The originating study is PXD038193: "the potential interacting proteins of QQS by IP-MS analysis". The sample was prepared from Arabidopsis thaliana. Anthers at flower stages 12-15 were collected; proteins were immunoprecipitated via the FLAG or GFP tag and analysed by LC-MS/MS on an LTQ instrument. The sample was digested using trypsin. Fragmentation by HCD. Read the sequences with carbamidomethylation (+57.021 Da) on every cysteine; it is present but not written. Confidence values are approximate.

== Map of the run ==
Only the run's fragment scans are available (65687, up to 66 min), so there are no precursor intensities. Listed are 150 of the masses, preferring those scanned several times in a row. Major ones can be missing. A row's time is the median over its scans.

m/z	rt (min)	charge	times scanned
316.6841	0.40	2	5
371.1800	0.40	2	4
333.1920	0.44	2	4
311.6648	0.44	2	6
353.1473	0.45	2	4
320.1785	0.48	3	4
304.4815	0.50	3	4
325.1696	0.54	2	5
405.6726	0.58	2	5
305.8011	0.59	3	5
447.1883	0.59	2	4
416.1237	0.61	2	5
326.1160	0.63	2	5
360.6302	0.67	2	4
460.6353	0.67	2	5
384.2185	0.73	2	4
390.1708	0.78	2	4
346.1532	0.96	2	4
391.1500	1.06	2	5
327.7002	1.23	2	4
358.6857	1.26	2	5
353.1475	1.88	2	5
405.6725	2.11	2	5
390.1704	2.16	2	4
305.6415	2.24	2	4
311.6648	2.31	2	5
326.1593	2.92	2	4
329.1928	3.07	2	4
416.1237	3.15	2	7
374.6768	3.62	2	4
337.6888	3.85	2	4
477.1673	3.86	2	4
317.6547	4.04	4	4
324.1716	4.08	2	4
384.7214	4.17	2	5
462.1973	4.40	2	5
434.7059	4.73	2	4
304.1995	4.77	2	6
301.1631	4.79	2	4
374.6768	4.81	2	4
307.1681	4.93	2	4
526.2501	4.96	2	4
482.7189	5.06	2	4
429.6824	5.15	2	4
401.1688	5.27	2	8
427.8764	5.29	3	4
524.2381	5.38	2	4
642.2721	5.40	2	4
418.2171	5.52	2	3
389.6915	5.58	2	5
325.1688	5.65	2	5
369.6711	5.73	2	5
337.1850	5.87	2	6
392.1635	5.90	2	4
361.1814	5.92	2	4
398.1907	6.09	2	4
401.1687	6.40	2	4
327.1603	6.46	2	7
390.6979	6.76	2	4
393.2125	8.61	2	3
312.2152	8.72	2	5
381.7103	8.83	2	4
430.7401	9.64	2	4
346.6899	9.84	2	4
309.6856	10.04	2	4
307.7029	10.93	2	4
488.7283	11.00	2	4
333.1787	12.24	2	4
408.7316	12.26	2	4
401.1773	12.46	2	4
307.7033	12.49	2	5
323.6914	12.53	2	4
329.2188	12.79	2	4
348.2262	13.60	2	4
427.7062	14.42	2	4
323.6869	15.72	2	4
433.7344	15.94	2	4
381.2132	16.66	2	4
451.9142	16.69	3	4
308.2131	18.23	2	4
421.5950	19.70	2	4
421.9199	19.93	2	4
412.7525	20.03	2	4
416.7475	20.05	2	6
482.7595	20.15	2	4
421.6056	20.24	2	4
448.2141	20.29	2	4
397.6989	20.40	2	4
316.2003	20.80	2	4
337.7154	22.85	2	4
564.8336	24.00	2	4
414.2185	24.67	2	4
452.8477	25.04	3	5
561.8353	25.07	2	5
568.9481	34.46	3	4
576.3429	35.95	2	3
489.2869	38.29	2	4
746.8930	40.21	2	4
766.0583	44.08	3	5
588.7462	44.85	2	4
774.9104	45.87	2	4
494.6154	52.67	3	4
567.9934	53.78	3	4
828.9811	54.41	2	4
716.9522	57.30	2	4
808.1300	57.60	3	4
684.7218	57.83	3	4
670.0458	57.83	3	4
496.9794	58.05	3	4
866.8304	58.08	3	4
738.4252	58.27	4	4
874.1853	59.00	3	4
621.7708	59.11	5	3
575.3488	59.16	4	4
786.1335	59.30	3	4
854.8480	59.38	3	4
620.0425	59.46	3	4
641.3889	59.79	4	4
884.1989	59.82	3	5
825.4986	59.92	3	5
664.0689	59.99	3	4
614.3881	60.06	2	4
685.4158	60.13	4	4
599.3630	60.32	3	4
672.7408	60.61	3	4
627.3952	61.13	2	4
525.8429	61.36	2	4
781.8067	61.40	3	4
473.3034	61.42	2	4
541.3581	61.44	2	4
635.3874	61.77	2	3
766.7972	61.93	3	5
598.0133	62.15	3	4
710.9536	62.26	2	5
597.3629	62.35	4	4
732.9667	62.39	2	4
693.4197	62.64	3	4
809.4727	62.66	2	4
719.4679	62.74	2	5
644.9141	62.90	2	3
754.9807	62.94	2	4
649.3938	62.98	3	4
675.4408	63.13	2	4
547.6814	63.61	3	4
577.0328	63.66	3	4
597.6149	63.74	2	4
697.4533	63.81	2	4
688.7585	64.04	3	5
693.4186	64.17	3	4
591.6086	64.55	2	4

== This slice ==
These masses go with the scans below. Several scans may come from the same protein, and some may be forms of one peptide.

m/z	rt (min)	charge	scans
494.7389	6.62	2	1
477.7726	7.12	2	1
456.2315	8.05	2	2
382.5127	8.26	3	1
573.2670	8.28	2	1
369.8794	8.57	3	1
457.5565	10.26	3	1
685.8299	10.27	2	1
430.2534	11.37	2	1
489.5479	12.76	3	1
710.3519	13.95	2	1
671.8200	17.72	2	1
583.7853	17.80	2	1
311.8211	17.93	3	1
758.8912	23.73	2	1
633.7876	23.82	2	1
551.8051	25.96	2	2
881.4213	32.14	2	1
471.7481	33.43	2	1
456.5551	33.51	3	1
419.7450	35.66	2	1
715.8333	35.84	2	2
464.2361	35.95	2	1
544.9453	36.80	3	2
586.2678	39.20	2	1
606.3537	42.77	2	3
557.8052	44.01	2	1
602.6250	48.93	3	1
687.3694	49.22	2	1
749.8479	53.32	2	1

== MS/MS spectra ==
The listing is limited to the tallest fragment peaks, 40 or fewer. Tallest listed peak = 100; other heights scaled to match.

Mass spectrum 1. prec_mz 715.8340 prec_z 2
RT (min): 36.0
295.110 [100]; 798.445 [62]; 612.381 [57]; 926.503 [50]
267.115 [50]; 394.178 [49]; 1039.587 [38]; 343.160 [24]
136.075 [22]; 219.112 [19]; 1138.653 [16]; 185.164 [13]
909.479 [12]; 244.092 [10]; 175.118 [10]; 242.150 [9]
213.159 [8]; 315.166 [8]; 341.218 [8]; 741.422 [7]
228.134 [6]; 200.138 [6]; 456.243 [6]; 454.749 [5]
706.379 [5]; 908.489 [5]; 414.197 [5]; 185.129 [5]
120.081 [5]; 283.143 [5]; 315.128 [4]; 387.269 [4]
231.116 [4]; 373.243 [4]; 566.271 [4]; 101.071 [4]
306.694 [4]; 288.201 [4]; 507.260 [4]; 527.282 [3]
Explained peaks: 706.379 y6, 120.081 imm F, 136.075 imm Y
Rank 1: YNGENFPESFVK (confidence 0.60)

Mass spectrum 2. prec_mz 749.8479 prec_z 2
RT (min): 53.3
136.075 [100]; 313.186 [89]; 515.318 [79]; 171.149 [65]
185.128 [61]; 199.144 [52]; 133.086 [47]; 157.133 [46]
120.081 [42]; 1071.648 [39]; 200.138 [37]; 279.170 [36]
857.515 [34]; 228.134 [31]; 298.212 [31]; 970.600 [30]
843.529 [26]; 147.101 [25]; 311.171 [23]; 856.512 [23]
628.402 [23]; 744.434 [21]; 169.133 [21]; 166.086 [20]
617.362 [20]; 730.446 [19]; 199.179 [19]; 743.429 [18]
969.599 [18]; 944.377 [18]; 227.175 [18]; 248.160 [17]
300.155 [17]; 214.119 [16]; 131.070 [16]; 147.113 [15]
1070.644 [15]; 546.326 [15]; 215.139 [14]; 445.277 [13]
Explained peaks: 166.086 y1, 279.170 y2, 944.377 b8, 120.081 imm F, 136.075 imm Y
Rank 1: ENSQECPVYLLF (confidence 0.65)

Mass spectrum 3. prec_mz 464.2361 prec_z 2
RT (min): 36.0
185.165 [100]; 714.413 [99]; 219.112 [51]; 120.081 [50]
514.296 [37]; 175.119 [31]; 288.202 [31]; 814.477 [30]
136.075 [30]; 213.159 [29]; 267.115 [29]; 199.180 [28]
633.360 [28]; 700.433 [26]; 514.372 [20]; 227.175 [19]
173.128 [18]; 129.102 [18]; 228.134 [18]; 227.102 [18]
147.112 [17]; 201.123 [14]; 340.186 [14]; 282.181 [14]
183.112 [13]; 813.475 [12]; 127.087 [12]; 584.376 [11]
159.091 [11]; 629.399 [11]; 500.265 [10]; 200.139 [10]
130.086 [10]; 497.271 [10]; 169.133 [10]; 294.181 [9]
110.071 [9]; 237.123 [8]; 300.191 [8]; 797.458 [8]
Explained peaks: 147.112 y1, 294.181 y2, 633.360 y5, 129.102 y1-H2O, 130.086 y1-NH3, 267.115 a2, 120.081 imm F, 136.075 imm Y
Rank 1: YMPELFK (confidence 0.45)

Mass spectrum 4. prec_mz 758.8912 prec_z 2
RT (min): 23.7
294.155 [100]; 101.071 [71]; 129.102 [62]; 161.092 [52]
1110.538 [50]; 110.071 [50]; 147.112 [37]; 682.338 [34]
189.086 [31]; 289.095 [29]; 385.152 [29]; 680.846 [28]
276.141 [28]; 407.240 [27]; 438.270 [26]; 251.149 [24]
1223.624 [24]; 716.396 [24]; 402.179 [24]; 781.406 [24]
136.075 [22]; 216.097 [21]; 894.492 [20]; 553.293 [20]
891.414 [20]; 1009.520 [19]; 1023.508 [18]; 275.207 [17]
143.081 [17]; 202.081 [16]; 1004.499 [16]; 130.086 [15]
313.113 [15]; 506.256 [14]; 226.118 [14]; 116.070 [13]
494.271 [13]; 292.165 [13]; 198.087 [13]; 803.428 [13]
Explained peaks: 147.112 y1, 506.256 y5, 716.396 y7, 803.428 y8, 1023.508 y10, 1110.538 y11, 1223.624 y12, 680.846 y13²⁺, 294.155 b3, 407.240 b4, 494.271 b5, 130.086 y1-NH3, 129.102 a2, 198.087 internal-SQ-H2O, 216.097 internal-SQ, 251.149 internal-HL, 101.071 imm Q, 110.071 imm H, 136.075 imm Y
Rank 1: GVHLSGYSPLGSQSK (confidence 0.99)
Apparently also in the isolation window: TSQNSELNNM[Oxidation]QDLVEDYKK [z=3] - 189.086 b2, 275.207 y2, 438.270 y3, 553.293 y4, 682.338 y5, 781.406 y6, 894.492 y7, 1009.520 y8

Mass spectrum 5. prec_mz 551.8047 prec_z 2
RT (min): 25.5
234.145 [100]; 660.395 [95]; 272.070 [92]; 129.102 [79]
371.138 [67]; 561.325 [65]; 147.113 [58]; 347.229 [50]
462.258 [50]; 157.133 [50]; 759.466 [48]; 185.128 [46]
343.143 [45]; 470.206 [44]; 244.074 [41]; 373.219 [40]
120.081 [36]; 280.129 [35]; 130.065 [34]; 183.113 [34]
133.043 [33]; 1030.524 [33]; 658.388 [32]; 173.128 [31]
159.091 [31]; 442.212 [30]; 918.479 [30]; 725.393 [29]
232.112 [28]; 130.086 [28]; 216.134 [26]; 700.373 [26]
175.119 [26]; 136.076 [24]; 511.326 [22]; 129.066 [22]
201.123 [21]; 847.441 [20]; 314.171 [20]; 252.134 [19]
Explained peaks: 175.119 y1, 373.219 y3, 700.373 y6, 847.441 y7, 918.479 y8, 185.128 b2, 157.133 a2, 120.081 imm F
Rank 1: ALAFNNVPTR (confidence 0.99)

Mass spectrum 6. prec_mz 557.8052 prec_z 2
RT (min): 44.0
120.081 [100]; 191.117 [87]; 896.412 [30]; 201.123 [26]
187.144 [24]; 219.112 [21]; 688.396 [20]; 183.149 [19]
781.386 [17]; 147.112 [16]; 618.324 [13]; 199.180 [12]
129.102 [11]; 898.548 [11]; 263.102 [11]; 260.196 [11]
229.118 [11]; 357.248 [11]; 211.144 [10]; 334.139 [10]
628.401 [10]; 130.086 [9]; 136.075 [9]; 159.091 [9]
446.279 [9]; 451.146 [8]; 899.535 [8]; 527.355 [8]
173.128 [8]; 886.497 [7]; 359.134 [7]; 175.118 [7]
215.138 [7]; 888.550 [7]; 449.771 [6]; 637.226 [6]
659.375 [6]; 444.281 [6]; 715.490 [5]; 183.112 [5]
Explained peaks: 175.118 y1, 659.375 y5, 886.497 y7, 229.118 b2, 201.123 a2
Rank 1: VENLLEELR (confidence 0.90)
Apparently also in the isolation window: AFDYGDWIK [z=2] - 147.112 y1, 219.112 b2, 260.196 y2, 334.139 b3, 446.279 y3, 618.324 y5, 781.386 y6, 896.412 y7

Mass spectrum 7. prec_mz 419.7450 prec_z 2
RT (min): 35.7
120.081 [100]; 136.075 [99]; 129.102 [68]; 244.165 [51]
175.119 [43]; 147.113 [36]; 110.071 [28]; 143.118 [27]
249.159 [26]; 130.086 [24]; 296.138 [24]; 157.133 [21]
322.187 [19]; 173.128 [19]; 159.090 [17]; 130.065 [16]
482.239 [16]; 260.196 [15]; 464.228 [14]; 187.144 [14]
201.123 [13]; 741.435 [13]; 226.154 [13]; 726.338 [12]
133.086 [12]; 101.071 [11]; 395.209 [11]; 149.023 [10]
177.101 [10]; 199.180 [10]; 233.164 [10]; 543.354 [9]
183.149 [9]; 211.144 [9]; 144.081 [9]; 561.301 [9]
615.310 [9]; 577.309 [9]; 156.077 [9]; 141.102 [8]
Explained peaks: 147.113 y1, 244.165 y2, 543.354 y5, 296.138 b3, 482.239 b5, 129.102 y1-H2O, 130.086 y1-NH3, 226.154 y2-H2O, 464.228 b5-H2O, 577.309 b6-H2O, 110.071 imm H
Rank 1: TGHSVLPK (confidence 0.98)

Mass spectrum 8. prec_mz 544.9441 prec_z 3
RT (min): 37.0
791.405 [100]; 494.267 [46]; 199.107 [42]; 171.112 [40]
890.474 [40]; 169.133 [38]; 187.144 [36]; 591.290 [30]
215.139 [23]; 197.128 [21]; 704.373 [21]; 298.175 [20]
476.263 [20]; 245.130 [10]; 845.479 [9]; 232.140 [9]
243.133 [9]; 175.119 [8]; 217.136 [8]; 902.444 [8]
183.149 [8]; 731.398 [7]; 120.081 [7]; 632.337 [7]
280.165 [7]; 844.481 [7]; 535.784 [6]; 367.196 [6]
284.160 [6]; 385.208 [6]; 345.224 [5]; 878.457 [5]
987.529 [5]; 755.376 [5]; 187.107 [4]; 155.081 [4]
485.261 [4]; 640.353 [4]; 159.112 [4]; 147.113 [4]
Explained peaks: 175.119 y1, 640.353 y5, 755.376 y6, 902.444 y7, 215.139 b2, 197.128 b2-H2O, 187.144 a2, 120.081 imm F
Rank 1: TLITNGMFDNTHIR (confidence 0.90)
Apparently also in the isolation window: TPVSLDMLGR [z=2] - 199.107 b2, 232.140 y2, 298.175 b3, 345.224 y3, 385.208 b4, 476.263 y4, 591.290 y5, 704.373 y6, 791.405 y7, 890.474 y8, 987.529 y9

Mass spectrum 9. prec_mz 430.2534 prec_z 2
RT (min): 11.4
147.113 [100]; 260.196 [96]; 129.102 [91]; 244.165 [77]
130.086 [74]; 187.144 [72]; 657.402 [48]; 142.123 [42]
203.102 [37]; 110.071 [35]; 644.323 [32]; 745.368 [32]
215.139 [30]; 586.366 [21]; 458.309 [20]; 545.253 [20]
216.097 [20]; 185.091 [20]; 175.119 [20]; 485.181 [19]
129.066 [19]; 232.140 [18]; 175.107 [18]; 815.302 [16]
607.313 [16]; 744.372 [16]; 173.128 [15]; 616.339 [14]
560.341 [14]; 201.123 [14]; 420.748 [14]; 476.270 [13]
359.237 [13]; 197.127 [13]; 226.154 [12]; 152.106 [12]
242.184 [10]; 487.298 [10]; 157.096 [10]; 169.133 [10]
Explained peaks: 175.119 y1, 359.237 y3, 458.309 y4, 586.366 y5, 657.402 y6, 203.102 b2, 185.091 b2-H2O, 175.107 a2
Rank 1: TTAQVALR (confidence 0.99)

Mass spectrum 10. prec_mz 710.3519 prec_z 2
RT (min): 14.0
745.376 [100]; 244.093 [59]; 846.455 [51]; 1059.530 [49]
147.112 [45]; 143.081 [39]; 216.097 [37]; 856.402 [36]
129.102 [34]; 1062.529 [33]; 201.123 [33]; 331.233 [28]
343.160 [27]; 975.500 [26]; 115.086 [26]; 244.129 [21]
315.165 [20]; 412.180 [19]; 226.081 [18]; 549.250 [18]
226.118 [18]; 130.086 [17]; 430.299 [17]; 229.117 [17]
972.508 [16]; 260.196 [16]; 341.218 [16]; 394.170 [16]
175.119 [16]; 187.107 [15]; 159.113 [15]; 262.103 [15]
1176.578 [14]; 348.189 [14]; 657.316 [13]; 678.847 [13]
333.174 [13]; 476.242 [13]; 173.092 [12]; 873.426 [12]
Explained peaks: 147.112 y1, 333.174 y3, 549.250 y5, 745.376 y7, 873.426 y8, 972.508 y9, 1059.530 y10, 262.103 b3, 129.102 y1-H2O, 130.086 y1-NH3, 201.123 y2-NH3, 315.165 y3-H2O, 856.402 y8-NH3, 244.093 b3-H2O, 343.160 b4-H2O, 657.316 b7-H2O, 159.113 internal-SV-CO, 187.107 internal-SV, 226.118 internal-QP
Rank 1: SSSVSVQPVSEDAK (confidence 0.99)

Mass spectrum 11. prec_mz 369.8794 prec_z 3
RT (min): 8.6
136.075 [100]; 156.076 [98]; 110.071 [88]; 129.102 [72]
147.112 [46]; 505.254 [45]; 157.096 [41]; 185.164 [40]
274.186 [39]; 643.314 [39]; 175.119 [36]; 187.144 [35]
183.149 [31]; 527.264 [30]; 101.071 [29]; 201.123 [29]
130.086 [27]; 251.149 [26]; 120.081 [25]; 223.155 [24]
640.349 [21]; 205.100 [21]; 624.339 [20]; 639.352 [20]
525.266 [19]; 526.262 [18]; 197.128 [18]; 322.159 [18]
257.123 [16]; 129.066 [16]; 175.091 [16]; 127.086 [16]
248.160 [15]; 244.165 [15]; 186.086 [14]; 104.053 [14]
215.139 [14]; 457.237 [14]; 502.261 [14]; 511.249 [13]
Explained peaks: 147.112 y1, 639.352 y6, 129.066 b2, 257.123 b3, 129.102 y1-H2O, 130.086 y1-NH3, 101.071 a2, 110.071 imm H
Rank 1: AGQIVGQAHVK (confidence 0.90)

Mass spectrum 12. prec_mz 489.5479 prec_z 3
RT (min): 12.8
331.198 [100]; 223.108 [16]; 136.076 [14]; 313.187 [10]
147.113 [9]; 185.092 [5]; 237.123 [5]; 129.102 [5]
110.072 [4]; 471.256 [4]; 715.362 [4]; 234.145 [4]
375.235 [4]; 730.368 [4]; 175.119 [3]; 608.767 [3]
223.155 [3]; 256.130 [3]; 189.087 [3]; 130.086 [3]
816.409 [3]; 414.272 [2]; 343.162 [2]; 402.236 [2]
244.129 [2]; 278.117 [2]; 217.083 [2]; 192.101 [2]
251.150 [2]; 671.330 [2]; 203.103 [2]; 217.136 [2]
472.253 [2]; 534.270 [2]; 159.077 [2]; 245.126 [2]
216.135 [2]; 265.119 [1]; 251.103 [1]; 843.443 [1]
Explained peaks: 147.113 y1, 534.270 y4, 671.330 y5, 608.767 y10²⁺, 251.103 b2, 129.102 y1-H2O, 130.086 y1-NH3, 223.108 a2, 110.072 imm H, 136.076 imm Y
Rank 1: SYSEDDVHNCIK (confidence 0.90)

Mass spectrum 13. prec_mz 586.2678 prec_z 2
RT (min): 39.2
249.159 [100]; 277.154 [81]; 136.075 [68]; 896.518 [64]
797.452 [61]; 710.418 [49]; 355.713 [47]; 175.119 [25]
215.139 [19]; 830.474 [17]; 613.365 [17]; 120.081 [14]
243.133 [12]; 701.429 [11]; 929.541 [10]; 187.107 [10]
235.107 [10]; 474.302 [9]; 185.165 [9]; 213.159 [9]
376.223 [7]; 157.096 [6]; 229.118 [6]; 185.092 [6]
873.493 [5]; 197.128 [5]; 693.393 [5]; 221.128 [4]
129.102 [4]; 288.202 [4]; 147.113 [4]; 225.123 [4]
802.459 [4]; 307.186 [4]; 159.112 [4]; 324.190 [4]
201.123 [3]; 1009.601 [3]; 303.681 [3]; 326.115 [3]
Explained peaks: 175.119 y1, 235.107 a2, 120.081 imm F, 136.075 imm Y
Rank 1: DFLDDYVER (confidence 0.60)

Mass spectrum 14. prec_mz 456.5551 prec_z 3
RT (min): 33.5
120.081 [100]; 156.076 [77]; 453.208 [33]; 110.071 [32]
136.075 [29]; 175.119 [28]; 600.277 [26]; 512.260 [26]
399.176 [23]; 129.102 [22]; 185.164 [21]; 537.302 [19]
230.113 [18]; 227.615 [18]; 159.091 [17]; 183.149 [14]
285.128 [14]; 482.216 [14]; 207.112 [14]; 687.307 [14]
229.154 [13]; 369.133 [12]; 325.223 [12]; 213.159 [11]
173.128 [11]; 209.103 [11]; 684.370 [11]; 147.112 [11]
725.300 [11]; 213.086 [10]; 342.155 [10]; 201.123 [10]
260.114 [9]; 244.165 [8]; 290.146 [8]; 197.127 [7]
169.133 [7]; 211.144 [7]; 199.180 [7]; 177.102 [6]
Explained peaks: 156.076 y1, 342.155 y2, 399.176 y3, 512.260 y4, 209.103 b2, 369.133 b3, 482.216 b4, 285.128 b5²⁺, 725.300 b7-H2O, 110.071 imm H, 159.091 imm W
Rank 1: HACISSSIIGWH (confidence 0.99)

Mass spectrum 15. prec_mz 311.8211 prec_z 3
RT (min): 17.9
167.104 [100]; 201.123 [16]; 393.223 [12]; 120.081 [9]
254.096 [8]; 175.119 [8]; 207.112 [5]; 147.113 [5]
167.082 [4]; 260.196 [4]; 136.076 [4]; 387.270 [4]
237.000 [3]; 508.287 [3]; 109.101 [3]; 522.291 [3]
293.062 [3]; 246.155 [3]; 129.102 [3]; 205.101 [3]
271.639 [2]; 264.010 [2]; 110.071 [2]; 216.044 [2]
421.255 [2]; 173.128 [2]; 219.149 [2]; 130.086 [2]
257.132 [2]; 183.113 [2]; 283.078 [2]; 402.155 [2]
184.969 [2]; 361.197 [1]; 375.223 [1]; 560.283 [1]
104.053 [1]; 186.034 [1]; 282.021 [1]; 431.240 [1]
Explained peaks: 147.113 y1, 431.240 y3, 560.283 y4, 129.102 y1-H2O, 130.086 y1-NH3, 271.639 y4-H2O²⁺, 104.053 imm M, 110.071 imm H, 120.081 imm F
Rank 1: EMLEFHK (confidence 0.85) or EMIEFHK (confidence 0.05)

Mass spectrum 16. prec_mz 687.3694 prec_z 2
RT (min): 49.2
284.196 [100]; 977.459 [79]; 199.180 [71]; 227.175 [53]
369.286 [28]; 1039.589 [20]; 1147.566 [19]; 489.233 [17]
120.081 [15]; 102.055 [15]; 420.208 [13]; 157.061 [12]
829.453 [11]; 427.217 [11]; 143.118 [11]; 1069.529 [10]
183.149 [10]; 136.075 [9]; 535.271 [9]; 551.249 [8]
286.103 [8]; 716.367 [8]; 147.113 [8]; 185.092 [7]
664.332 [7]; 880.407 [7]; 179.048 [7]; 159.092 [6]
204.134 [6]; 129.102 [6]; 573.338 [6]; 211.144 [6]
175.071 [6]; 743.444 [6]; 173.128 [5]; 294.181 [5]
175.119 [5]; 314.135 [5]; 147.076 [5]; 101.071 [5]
Explained peaks: 147.113 y1, 204.134 y2, 420.208 y4, 551.249 y5, 664.332 y6, 880.407 y8, 977.459 y9, 489.233 y9²⁺, 1147.566 y11, 227.175 b2, 284.196 b3, 129.102 y1-H2O, 199.180 a2, 183.149 internal-LP-CO, 185.092 internal-PS, 211.144 internal-LP, 314.135 internal-PSE, 427.217 internal-LPSE, 102.055 imm E
Rank 1: LLGLPSELMSEGK (confidence 0.99)

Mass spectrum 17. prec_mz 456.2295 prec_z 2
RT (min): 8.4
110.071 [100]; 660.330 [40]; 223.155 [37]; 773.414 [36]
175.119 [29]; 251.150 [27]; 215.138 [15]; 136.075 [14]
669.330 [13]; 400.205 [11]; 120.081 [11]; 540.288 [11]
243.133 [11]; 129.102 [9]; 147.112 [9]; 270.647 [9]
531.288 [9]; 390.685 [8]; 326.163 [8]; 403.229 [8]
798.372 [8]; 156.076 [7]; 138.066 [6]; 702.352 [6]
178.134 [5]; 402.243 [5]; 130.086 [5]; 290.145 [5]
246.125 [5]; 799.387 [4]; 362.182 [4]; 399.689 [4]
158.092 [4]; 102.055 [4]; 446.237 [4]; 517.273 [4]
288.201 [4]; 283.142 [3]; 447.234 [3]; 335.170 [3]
Explained peaks: 175.119 y1, 290.145 y2, 403.229 y3, 540.288 y4, 270.647 y4²⁺, 669.330 y5, 335.170 y5²⁺, 798.372 y6, 399.689 y6²⁺, 243.133 b2, 158.092 y1-NH3, 326.163 y5-H2O²⁺, 390.685 y6-H2O²⁺, 215.138 a2, 223.155 internal-HL-CO, 251.150 internal-HL, 102.055 imm E, 110.071 imm H
Rank 1: LEEHLDR (confidence 0.90)

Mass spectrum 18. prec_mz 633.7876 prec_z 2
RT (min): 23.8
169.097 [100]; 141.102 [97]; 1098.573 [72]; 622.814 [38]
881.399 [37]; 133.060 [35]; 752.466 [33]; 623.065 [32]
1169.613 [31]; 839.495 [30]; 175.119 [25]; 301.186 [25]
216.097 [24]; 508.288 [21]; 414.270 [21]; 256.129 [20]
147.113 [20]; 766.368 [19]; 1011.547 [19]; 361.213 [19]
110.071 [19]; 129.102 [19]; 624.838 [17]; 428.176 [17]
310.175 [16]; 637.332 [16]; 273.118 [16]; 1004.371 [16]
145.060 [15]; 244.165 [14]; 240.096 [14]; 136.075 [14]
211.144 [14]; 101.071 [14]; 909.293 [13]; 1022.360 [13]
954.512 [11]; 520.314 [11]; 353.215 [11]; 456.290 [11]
Explained peaks: 175.119 y1, 361.213 y3, 508.288 y4, 637.332 y5, 766.368 y6, 881.399 y7, 240.096 b3-H2O, 101.071 imm Q
Rank 1: [Acetyl]-ASGQDEEFSVR (confidence 0.90)

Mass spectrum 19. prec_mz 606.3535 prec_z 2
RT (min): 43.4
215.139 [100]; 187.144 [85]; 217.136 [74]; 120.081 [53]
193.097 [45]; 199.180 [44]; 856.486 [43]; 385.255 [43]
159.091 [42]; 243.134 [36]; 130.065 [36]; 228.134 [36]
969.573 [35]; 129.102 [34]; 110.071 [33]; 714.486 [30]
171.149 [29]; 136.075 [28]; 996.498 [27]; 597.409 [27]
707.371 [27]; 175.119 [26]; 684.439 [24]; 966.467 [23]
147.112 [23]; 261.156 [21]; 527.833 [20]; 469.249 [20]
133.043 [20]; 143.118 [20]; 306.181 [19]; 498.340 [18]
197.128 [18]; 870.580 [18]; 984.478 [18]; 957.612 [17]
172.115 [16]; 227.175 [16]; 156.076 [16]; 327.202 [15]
Explained peaks: 175.119 y1, 385.255 y3, 498.340 y4, 597.409 y5, 684.439 y6, 856.486 y8, 969.573 y9, 243.134 b2, 215.139 a2
Rank 1: EILGDSVIPLR (confidence 0.99)

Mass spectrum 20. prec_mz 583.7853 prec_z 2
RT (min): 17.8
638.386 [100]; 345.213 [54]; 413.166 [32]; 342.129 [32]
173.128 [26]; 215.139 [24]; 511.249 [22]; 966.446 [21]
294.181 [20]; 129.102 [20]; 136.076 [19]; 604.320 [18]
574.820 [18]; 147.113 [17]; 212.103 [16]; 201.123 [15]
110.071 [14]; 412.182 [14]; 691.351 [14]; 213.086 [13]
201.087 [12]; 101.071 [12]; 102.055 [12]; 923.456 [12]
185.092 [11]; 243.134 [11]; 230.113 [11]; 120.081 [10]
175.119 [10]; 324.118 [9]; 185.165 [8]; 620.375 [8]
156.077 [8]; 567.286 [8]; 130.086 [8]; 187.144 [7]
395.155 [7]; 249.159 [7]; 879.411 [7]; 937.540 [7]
Explained peaks: 175.119 y1, 604.320 y5, 691.351 y6, 879.411 y8, 966.446 y9, 201.123 b2, 173.128 a2, 120.081 imm F
Rank 1: VTSGMSPAFNR (confidence 0.99)

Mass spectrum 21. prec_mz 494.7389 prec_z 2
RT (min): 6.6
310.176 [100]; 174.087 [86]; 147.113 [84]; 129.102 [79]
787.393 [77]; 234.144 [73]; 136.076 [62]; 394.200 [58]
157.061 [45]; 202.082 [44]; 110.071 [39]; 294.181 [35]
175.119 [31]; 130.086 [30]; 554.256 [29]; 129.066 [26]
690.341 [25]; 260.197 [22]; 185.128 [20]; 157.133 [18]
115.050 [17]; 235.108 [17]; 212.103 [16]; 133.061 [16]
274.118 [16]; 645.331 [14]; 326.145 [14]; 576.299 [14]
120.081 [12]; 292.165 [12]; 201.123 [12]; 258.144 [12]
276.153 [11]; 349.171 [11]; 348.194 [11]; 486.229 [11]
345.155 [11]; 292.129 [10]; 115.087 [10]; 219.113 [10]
Explained peaks: 147.113 y1, 234.144 y2, 349.171 y3, 576.299 y5, 690.341 y6, 787.393 y7, 394.200 y7²⁺, 202.082 b2, 129.102 y1-H2O, 130.086 y1-NH3, 174.087 a2, 486.229 p-NH3²⁺, 212.103 internal-PN, 326.145 internal-PNN, 554.256 internal-PNNLD
Rank 1: NSPNNLDSK (confidence 0.99)

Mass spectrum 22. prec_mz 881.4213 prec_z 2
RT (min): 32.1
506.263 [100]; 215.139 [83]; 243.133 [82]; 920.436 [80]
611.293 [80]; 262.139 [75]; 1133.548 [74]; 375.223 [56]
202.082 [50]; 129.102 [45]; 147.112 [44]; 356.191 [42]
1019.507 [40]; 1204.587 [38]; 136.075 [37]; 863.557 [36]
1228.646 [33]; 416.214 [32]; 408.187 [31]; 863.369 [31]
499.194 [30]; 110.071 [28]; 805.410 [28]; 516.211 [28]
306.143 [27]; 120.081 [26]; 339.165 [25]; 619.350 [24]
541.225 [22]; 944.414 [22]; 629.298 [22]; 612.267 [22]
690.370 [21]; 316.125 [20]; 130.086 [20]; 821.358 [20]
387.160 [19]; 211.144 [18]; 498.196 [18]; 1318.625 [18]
Explained peaks: 147.112 y1, 262.139 y2, 375.223 y3, 506.263 y4, 619.350 y5, 805.410 y7, 920.436 y8, 1019.507 y9, 1133.548 y10, 1204.587 y11, 1318.625 y12, 243.133 b2, 129.102 y1-H2O, 130.086 y1-NH3, 541.225 b5-NH3, 612.267 b6-NH3, 215.139 a2, 202.082 internal-SN, 316.125 internal-SNN, 387.160 internal-SNNA
Rank 1: IESNNANVDDAIMLDK (confidence 0.99)

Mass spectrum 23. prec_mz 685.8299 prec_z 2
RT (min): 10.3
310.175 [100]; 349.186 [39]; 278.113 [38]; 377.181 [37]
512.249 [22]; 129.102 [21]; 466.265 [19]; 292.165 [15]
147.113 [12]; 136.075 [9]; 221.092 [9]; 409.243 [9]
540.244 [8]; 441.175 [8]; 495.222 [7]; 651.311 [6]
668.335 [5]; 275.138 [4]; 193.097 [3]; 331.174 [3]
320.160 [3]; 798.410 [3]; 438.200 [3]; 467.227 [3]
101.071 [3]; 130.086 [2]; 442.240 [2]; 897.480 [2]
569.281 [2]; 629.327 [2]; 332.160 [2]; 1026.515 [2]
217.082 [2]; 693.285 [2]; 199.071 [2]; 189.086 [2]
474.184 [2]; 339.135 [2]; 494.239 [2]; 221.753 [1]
Explained peaks: 147.113 y1, 442.240 y4, 798.410 y7, 897.480 y8, 1026.515 y9, 217.082 b2, 474.184 b4, 129.102 y1-H2O, 130.086 y1-NH3, 569.281 y10-NH3²⁺, 199.071 b2-H2O, 189.086 a2, 101.071 imm Q
Rank 1: DTQEVNLEHGTK (confidence 0.90)

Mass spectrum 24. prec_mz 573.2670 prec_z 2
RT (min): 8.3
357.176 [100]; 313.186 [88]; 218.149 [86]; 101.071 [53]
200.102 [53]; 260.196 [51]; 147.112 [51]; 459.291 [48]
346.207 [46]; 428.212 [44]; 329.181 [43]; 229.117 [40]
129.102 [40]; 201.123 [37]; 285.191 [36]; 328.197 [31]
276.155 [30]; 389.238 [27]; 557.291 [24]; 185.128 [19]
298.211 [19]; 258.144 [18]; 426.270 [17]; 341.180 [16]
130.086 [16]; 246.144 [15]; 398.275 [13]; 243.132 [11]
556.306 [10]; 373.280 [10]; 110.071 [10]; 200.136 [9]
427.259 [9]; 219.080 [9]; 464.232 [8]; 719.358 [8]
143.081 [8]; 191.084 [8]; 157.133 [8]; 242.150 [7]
Explained peaks: 147.112 y1, 719.358 y7, 464.232 y9²⁺, 219.080 b2, 129.102 y1-H2O, 130.086 y1-NH3, 258.144 y5-H2O²⁺, 191.084 a2, 110.071 imm H
Rank 1: SMAHDASEAVK (confidence 0.90)

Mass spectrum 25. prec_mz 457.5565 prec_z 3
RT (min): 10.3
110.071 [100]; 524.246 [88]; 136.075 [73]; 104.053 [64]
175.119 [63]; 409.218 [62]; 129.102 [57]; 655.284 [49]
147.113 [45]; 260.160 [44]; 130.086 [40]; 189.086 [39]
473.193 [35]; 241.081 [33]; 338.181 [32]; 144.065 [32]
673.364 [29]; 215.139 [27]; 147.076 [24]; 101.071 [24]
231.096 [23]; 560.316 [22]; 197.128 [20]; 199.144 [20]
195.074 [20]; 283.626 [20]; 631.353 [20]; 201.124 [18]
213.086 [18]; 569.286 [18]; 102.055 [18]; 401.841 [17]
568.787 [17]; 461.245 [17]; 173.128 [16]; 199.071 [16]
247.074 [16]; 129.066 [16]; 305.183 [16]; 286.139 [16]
Explained peaks: 147.113 y1, 305.183 y3, 129.102 y1-H2O, 130.086 y1-NH3, 568.787 y10-H2O²⁺, 569.286 y10-NH3²⁺, 199.071 b2-H2O, 189.086 a2, 101.071 imm Q, 102.055 imm E, 110.071 imm H
Rank 1: DTQEVNLEHGTK (confidence 0.60)

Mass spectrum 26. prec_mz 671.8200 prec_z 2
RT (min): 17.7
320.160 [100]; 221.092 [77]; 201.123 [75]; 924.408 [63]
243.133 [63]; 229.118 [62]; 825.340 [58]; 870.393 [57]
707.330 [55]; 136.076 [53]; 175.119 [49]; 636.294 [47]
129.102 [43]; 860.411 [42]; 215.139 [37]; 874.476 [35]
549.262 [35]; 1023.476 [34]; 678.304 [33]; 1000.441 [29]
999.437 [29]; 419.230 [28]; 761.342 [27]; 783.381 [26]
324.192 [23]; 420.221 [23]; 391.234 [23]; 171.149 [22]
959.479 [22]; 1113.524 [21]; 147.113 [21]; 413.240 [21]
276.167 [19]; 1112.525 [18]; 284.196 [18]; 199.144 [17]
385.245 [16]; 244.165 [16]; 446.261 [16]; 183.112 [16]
Explained peaks: 175.119 y1, 420.221 y4, 549.262 y5, 678.304 y6, 825.340 y7, 924.408 y8, 1023.476 y9, 221.092 b2, 320.160 b3, 419.230 b4, 761.342 y7-CH4SO, 860.411 y8-CH4SO, 959.479 y9-CH4SO, 391.234 a4, 136.076 imm Y
Rank 1: YGVVVM[Oxidation]EESTGR (confidence 0.99)

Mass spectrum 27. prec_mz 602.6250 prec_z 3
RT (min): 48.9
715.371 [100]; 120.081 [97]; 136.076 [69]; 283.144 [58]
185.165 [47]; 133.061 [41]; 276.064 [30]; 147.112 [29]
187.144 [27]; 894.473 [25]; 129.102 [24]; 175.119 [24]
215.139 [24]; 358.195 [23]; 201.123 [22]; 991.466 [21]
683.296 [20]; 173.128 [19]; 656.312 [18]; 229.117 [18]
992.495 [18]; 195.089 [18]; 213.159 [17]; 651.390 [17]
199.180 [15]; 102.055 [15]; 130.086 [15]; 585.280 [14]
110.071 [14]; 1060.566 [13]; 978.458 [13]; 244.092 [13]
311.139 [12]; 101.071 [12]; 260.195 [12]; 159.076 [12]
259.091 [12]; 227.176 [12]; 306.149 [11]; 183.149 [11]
Explained peaks: 147.112 y1, 1060.566 y9, 276.064 b2, 129.102 y1-H2O, 130.086 y1-NH3, 102.055 imm E
Rank 1: DCVEELGDTLEELRK (confidence 0.60)

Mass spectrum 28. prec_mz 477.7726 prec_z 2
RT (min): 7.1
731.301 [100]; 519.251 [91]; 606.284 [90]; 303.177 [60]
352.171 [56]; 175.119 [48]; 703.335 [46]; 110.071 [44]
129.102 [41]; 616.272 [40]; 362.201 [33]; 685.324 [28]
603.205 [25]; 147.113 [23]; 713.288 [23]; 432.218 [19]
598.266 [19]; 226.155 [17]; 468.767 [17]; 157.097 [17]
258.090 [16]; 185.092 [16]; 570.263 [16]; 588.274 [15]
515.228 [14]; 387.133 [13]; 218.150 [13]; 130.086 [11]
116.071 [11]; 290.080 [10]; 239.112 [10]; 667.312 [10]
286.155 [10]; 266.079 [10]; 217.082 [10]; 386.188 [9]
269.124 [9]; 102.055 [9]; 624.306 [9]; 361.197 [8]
Explained peaks: 147.113 y1, 218.150 y2, 239.112 b2, 624.306 b6, 129.102 y1-H2O, 130.086 y1-NH3, 468.767 p-H2O²⁺, 110.071 imm H
Rank 1: HTSAQVIAK (confidence 0.90)

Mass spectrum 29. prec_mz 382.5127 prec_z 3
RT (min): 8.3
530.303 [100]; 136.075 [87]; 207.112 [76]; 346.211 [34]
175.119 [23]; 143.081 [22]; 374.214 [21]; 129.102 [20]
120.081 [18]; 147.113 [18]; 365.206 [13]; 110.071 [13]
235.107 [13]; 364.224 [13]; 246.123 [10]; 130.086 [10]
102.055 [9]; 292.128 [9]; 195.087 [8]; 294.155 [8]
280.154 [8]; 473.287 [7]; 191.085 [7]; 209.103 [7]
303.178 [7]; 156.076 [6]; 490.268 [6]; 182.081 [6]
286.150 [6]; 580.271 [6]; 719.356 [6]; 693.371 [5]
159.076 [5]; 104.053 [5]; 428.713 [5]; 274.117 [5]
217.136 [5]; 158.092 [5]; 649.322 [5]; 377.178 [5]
Explained peaks: 147.113 y1, 719.356 y7, 428.713 y8²⁺, 129.102 y1-H2O, 130.086 y1-NH3, 294.155 y6-NH3²⁺, 191.085 a2, 102.055 imm E, 104.053 imm M, 110.071 imm H
Rank 1: SMAHDASEAVK (confidence 0.90)
Apparently also in the isolation window: AYGVAQR [z=2] - 175.119 y1, 235.107 b2, 292.128 b3, 303.178 y2, 374.214 y3, 473.287 y4, 530.303 y5, 693.371 y6

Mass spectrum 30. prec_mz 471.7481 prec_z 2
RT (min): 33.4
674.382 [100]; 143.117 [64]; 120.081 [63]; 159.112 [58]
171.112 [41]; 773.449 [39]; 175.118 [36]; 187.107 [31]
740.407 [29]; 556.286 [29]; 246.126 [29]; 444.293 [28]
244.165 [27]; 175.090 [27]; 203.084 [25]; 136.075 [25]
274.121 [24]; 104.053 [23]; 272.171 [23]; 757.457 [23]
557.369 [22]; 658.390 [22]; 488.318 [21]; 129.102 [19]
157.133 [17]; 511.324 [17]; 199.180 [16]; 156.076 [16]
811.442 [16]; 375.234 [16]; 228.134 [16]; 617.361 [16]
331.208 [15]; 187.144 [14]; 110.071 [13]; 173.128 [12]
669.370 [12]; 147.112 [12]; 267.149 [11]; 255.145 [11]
Explained peaks: 175.118 y1, 556.286 y4, 669.370 y5, 740.407 y6, 811.442 y7, 203.084 b2, 274.121 b3, 175.090 a2, 246.126 a3, 104.053 imm M, 120.081 imm F, 136.075 imm Y
Rank 1: MAAIYAFR (confidence 0.99)

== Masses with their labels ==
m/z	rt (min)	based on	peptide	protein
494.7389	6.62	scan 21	NSPNNLDSK	At5g27410 (or a close relative)
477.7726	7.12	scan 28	HTSAQVIAK	Importin N-terminal domain-containing protein (A0A178VBV4)
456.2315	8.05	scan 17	LEEHLDR	At5g27410 (or a close relative)
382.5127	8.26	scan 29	SMAHDASEAVK	Uncharacterized protein (A0A654EF97)
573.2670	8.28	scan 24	SMAHDASEAVK	Uncharacterized protein (A0A654EF97)
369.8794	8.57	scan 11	AGQIVGQAHVK	Uncharacterized protein (A0A654EF97)
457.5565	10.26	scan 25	DTQEVNLEHGTK (uncertain)	ECT1, if the peptide is right
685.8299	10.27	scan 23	DTQEVNLEHGTK	ECT1
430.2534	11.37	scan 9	TTAQVALR	AKR4C8
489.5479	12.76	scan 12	SYSEDDVHNCIK	ECT1
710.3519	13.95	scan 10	SSSVSVQPVSEDAK	EMB86
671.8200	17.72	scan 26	YGVVVM[Oxidation]EESTGR	CYT1
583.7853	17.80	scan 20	VTSGMSPAFNR	At5g27410
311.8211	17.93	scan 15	EMLEFHK	CYT1 (or a close relative)
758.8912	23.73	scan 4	GVHLSGYSPLGSQSK	AKR4C8
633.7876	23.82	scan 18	[Acetyl]-ASGQDEEFSVR	Uncharacterized protein (A0A654EF97)
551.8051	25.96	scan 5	ALAFNNVPTR	At5g27410
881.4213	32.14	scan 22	IESNNANVDDAIMLDK	At5g27410
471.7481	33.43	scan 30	MAAIYAFR	MEFG1 (or a close relative)
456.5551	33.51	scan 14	HACISSSIIGWH	CYT1
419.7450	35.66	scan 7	TGHSVLPK	AKR4C8
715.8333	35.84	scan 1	YNGENFPESFVK (uncertain)	ECT1, if the peptide is right
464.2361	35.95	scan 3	YMPELFK (only a guess)	Importin N-terminal domain-containing protein (A0A178VBV4), if the peptide is right
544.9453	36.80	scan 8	TLITNGMFDNTHIR	At5g27410 (or a close relative)
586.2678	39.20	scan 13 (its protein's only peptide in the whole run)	DFLDDYVER (uncertain)	Similarity to transcription regulator (Q9FK48), if the peptide is right (rests on one peptide)
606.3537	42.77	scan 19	EILGDSVIPLR	NIG (A0A178V2M7)
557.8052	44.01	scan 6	VENLLEELR	EMB86
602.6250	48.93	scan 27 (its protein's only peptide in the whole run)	DCVEELGDTLEELRK (uncertain)	Pectinesterase inhibitor domain-containing protein (A0A178UQH6), if the peptide is right (rests on one peptide)
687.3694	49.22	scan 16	LLGLPSELMSEGK	At5g27410
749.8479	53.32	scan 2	ENSQECPVYLLF (uncertain)	ECT1, if the peptide is right

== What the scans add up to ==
- Scans 4, 7 and 9: 3 peptides of Aldo-keto reductase family 4 member C8 (AKR4C8, O80944). These scans cover residues 196-210, 233-240 and 245-252 of its 311 residues.
- Scans 5, 8, 16, 17, 20, 21 and 22: 7 peptides of Branched-chain-amino-acid aminotransferase-like protein 2 (At5g27410, Q9ASR4). These scans cover residues 87-99, 302-308, 315-324, 334-347, 356-366, 398-406 and 420-435 of its 559 residues. 3 of the peptides could also come from a close relative.
- Scans 6 and 10: 2 peptides of Alanine--tRNA ligase, chloroplastic/mitochondrial (EMB86, Q9FFC7). These scans cover residues 57-70 and 824-832 of its 978 residues.
- Scans 11, 18, 24 and 29: 3 peptides of Uncharacterized protein (AN1_LOCUS1673, A0A654EF97). These scans cover residues 2-23 and 46-56 of its 96 residues.
- Scans 12 and 23: 2 peptides of YTH domain-containing protein ECT1 (ECT1, Q3MK94). These scans cover residues 252-263 and 366-377 of its 428 residues. Scans 1, 2 and 25 may belong here too.
- Scans 14, 15 and 26: 3 peptides of Mannose-1-phosphate guanylyltransferase 1 (CYT1, O22287). These scans cover residues 120-126, 145-156 and 301-312 of its 361 residues. 1 of the peptides could also come from a close relative.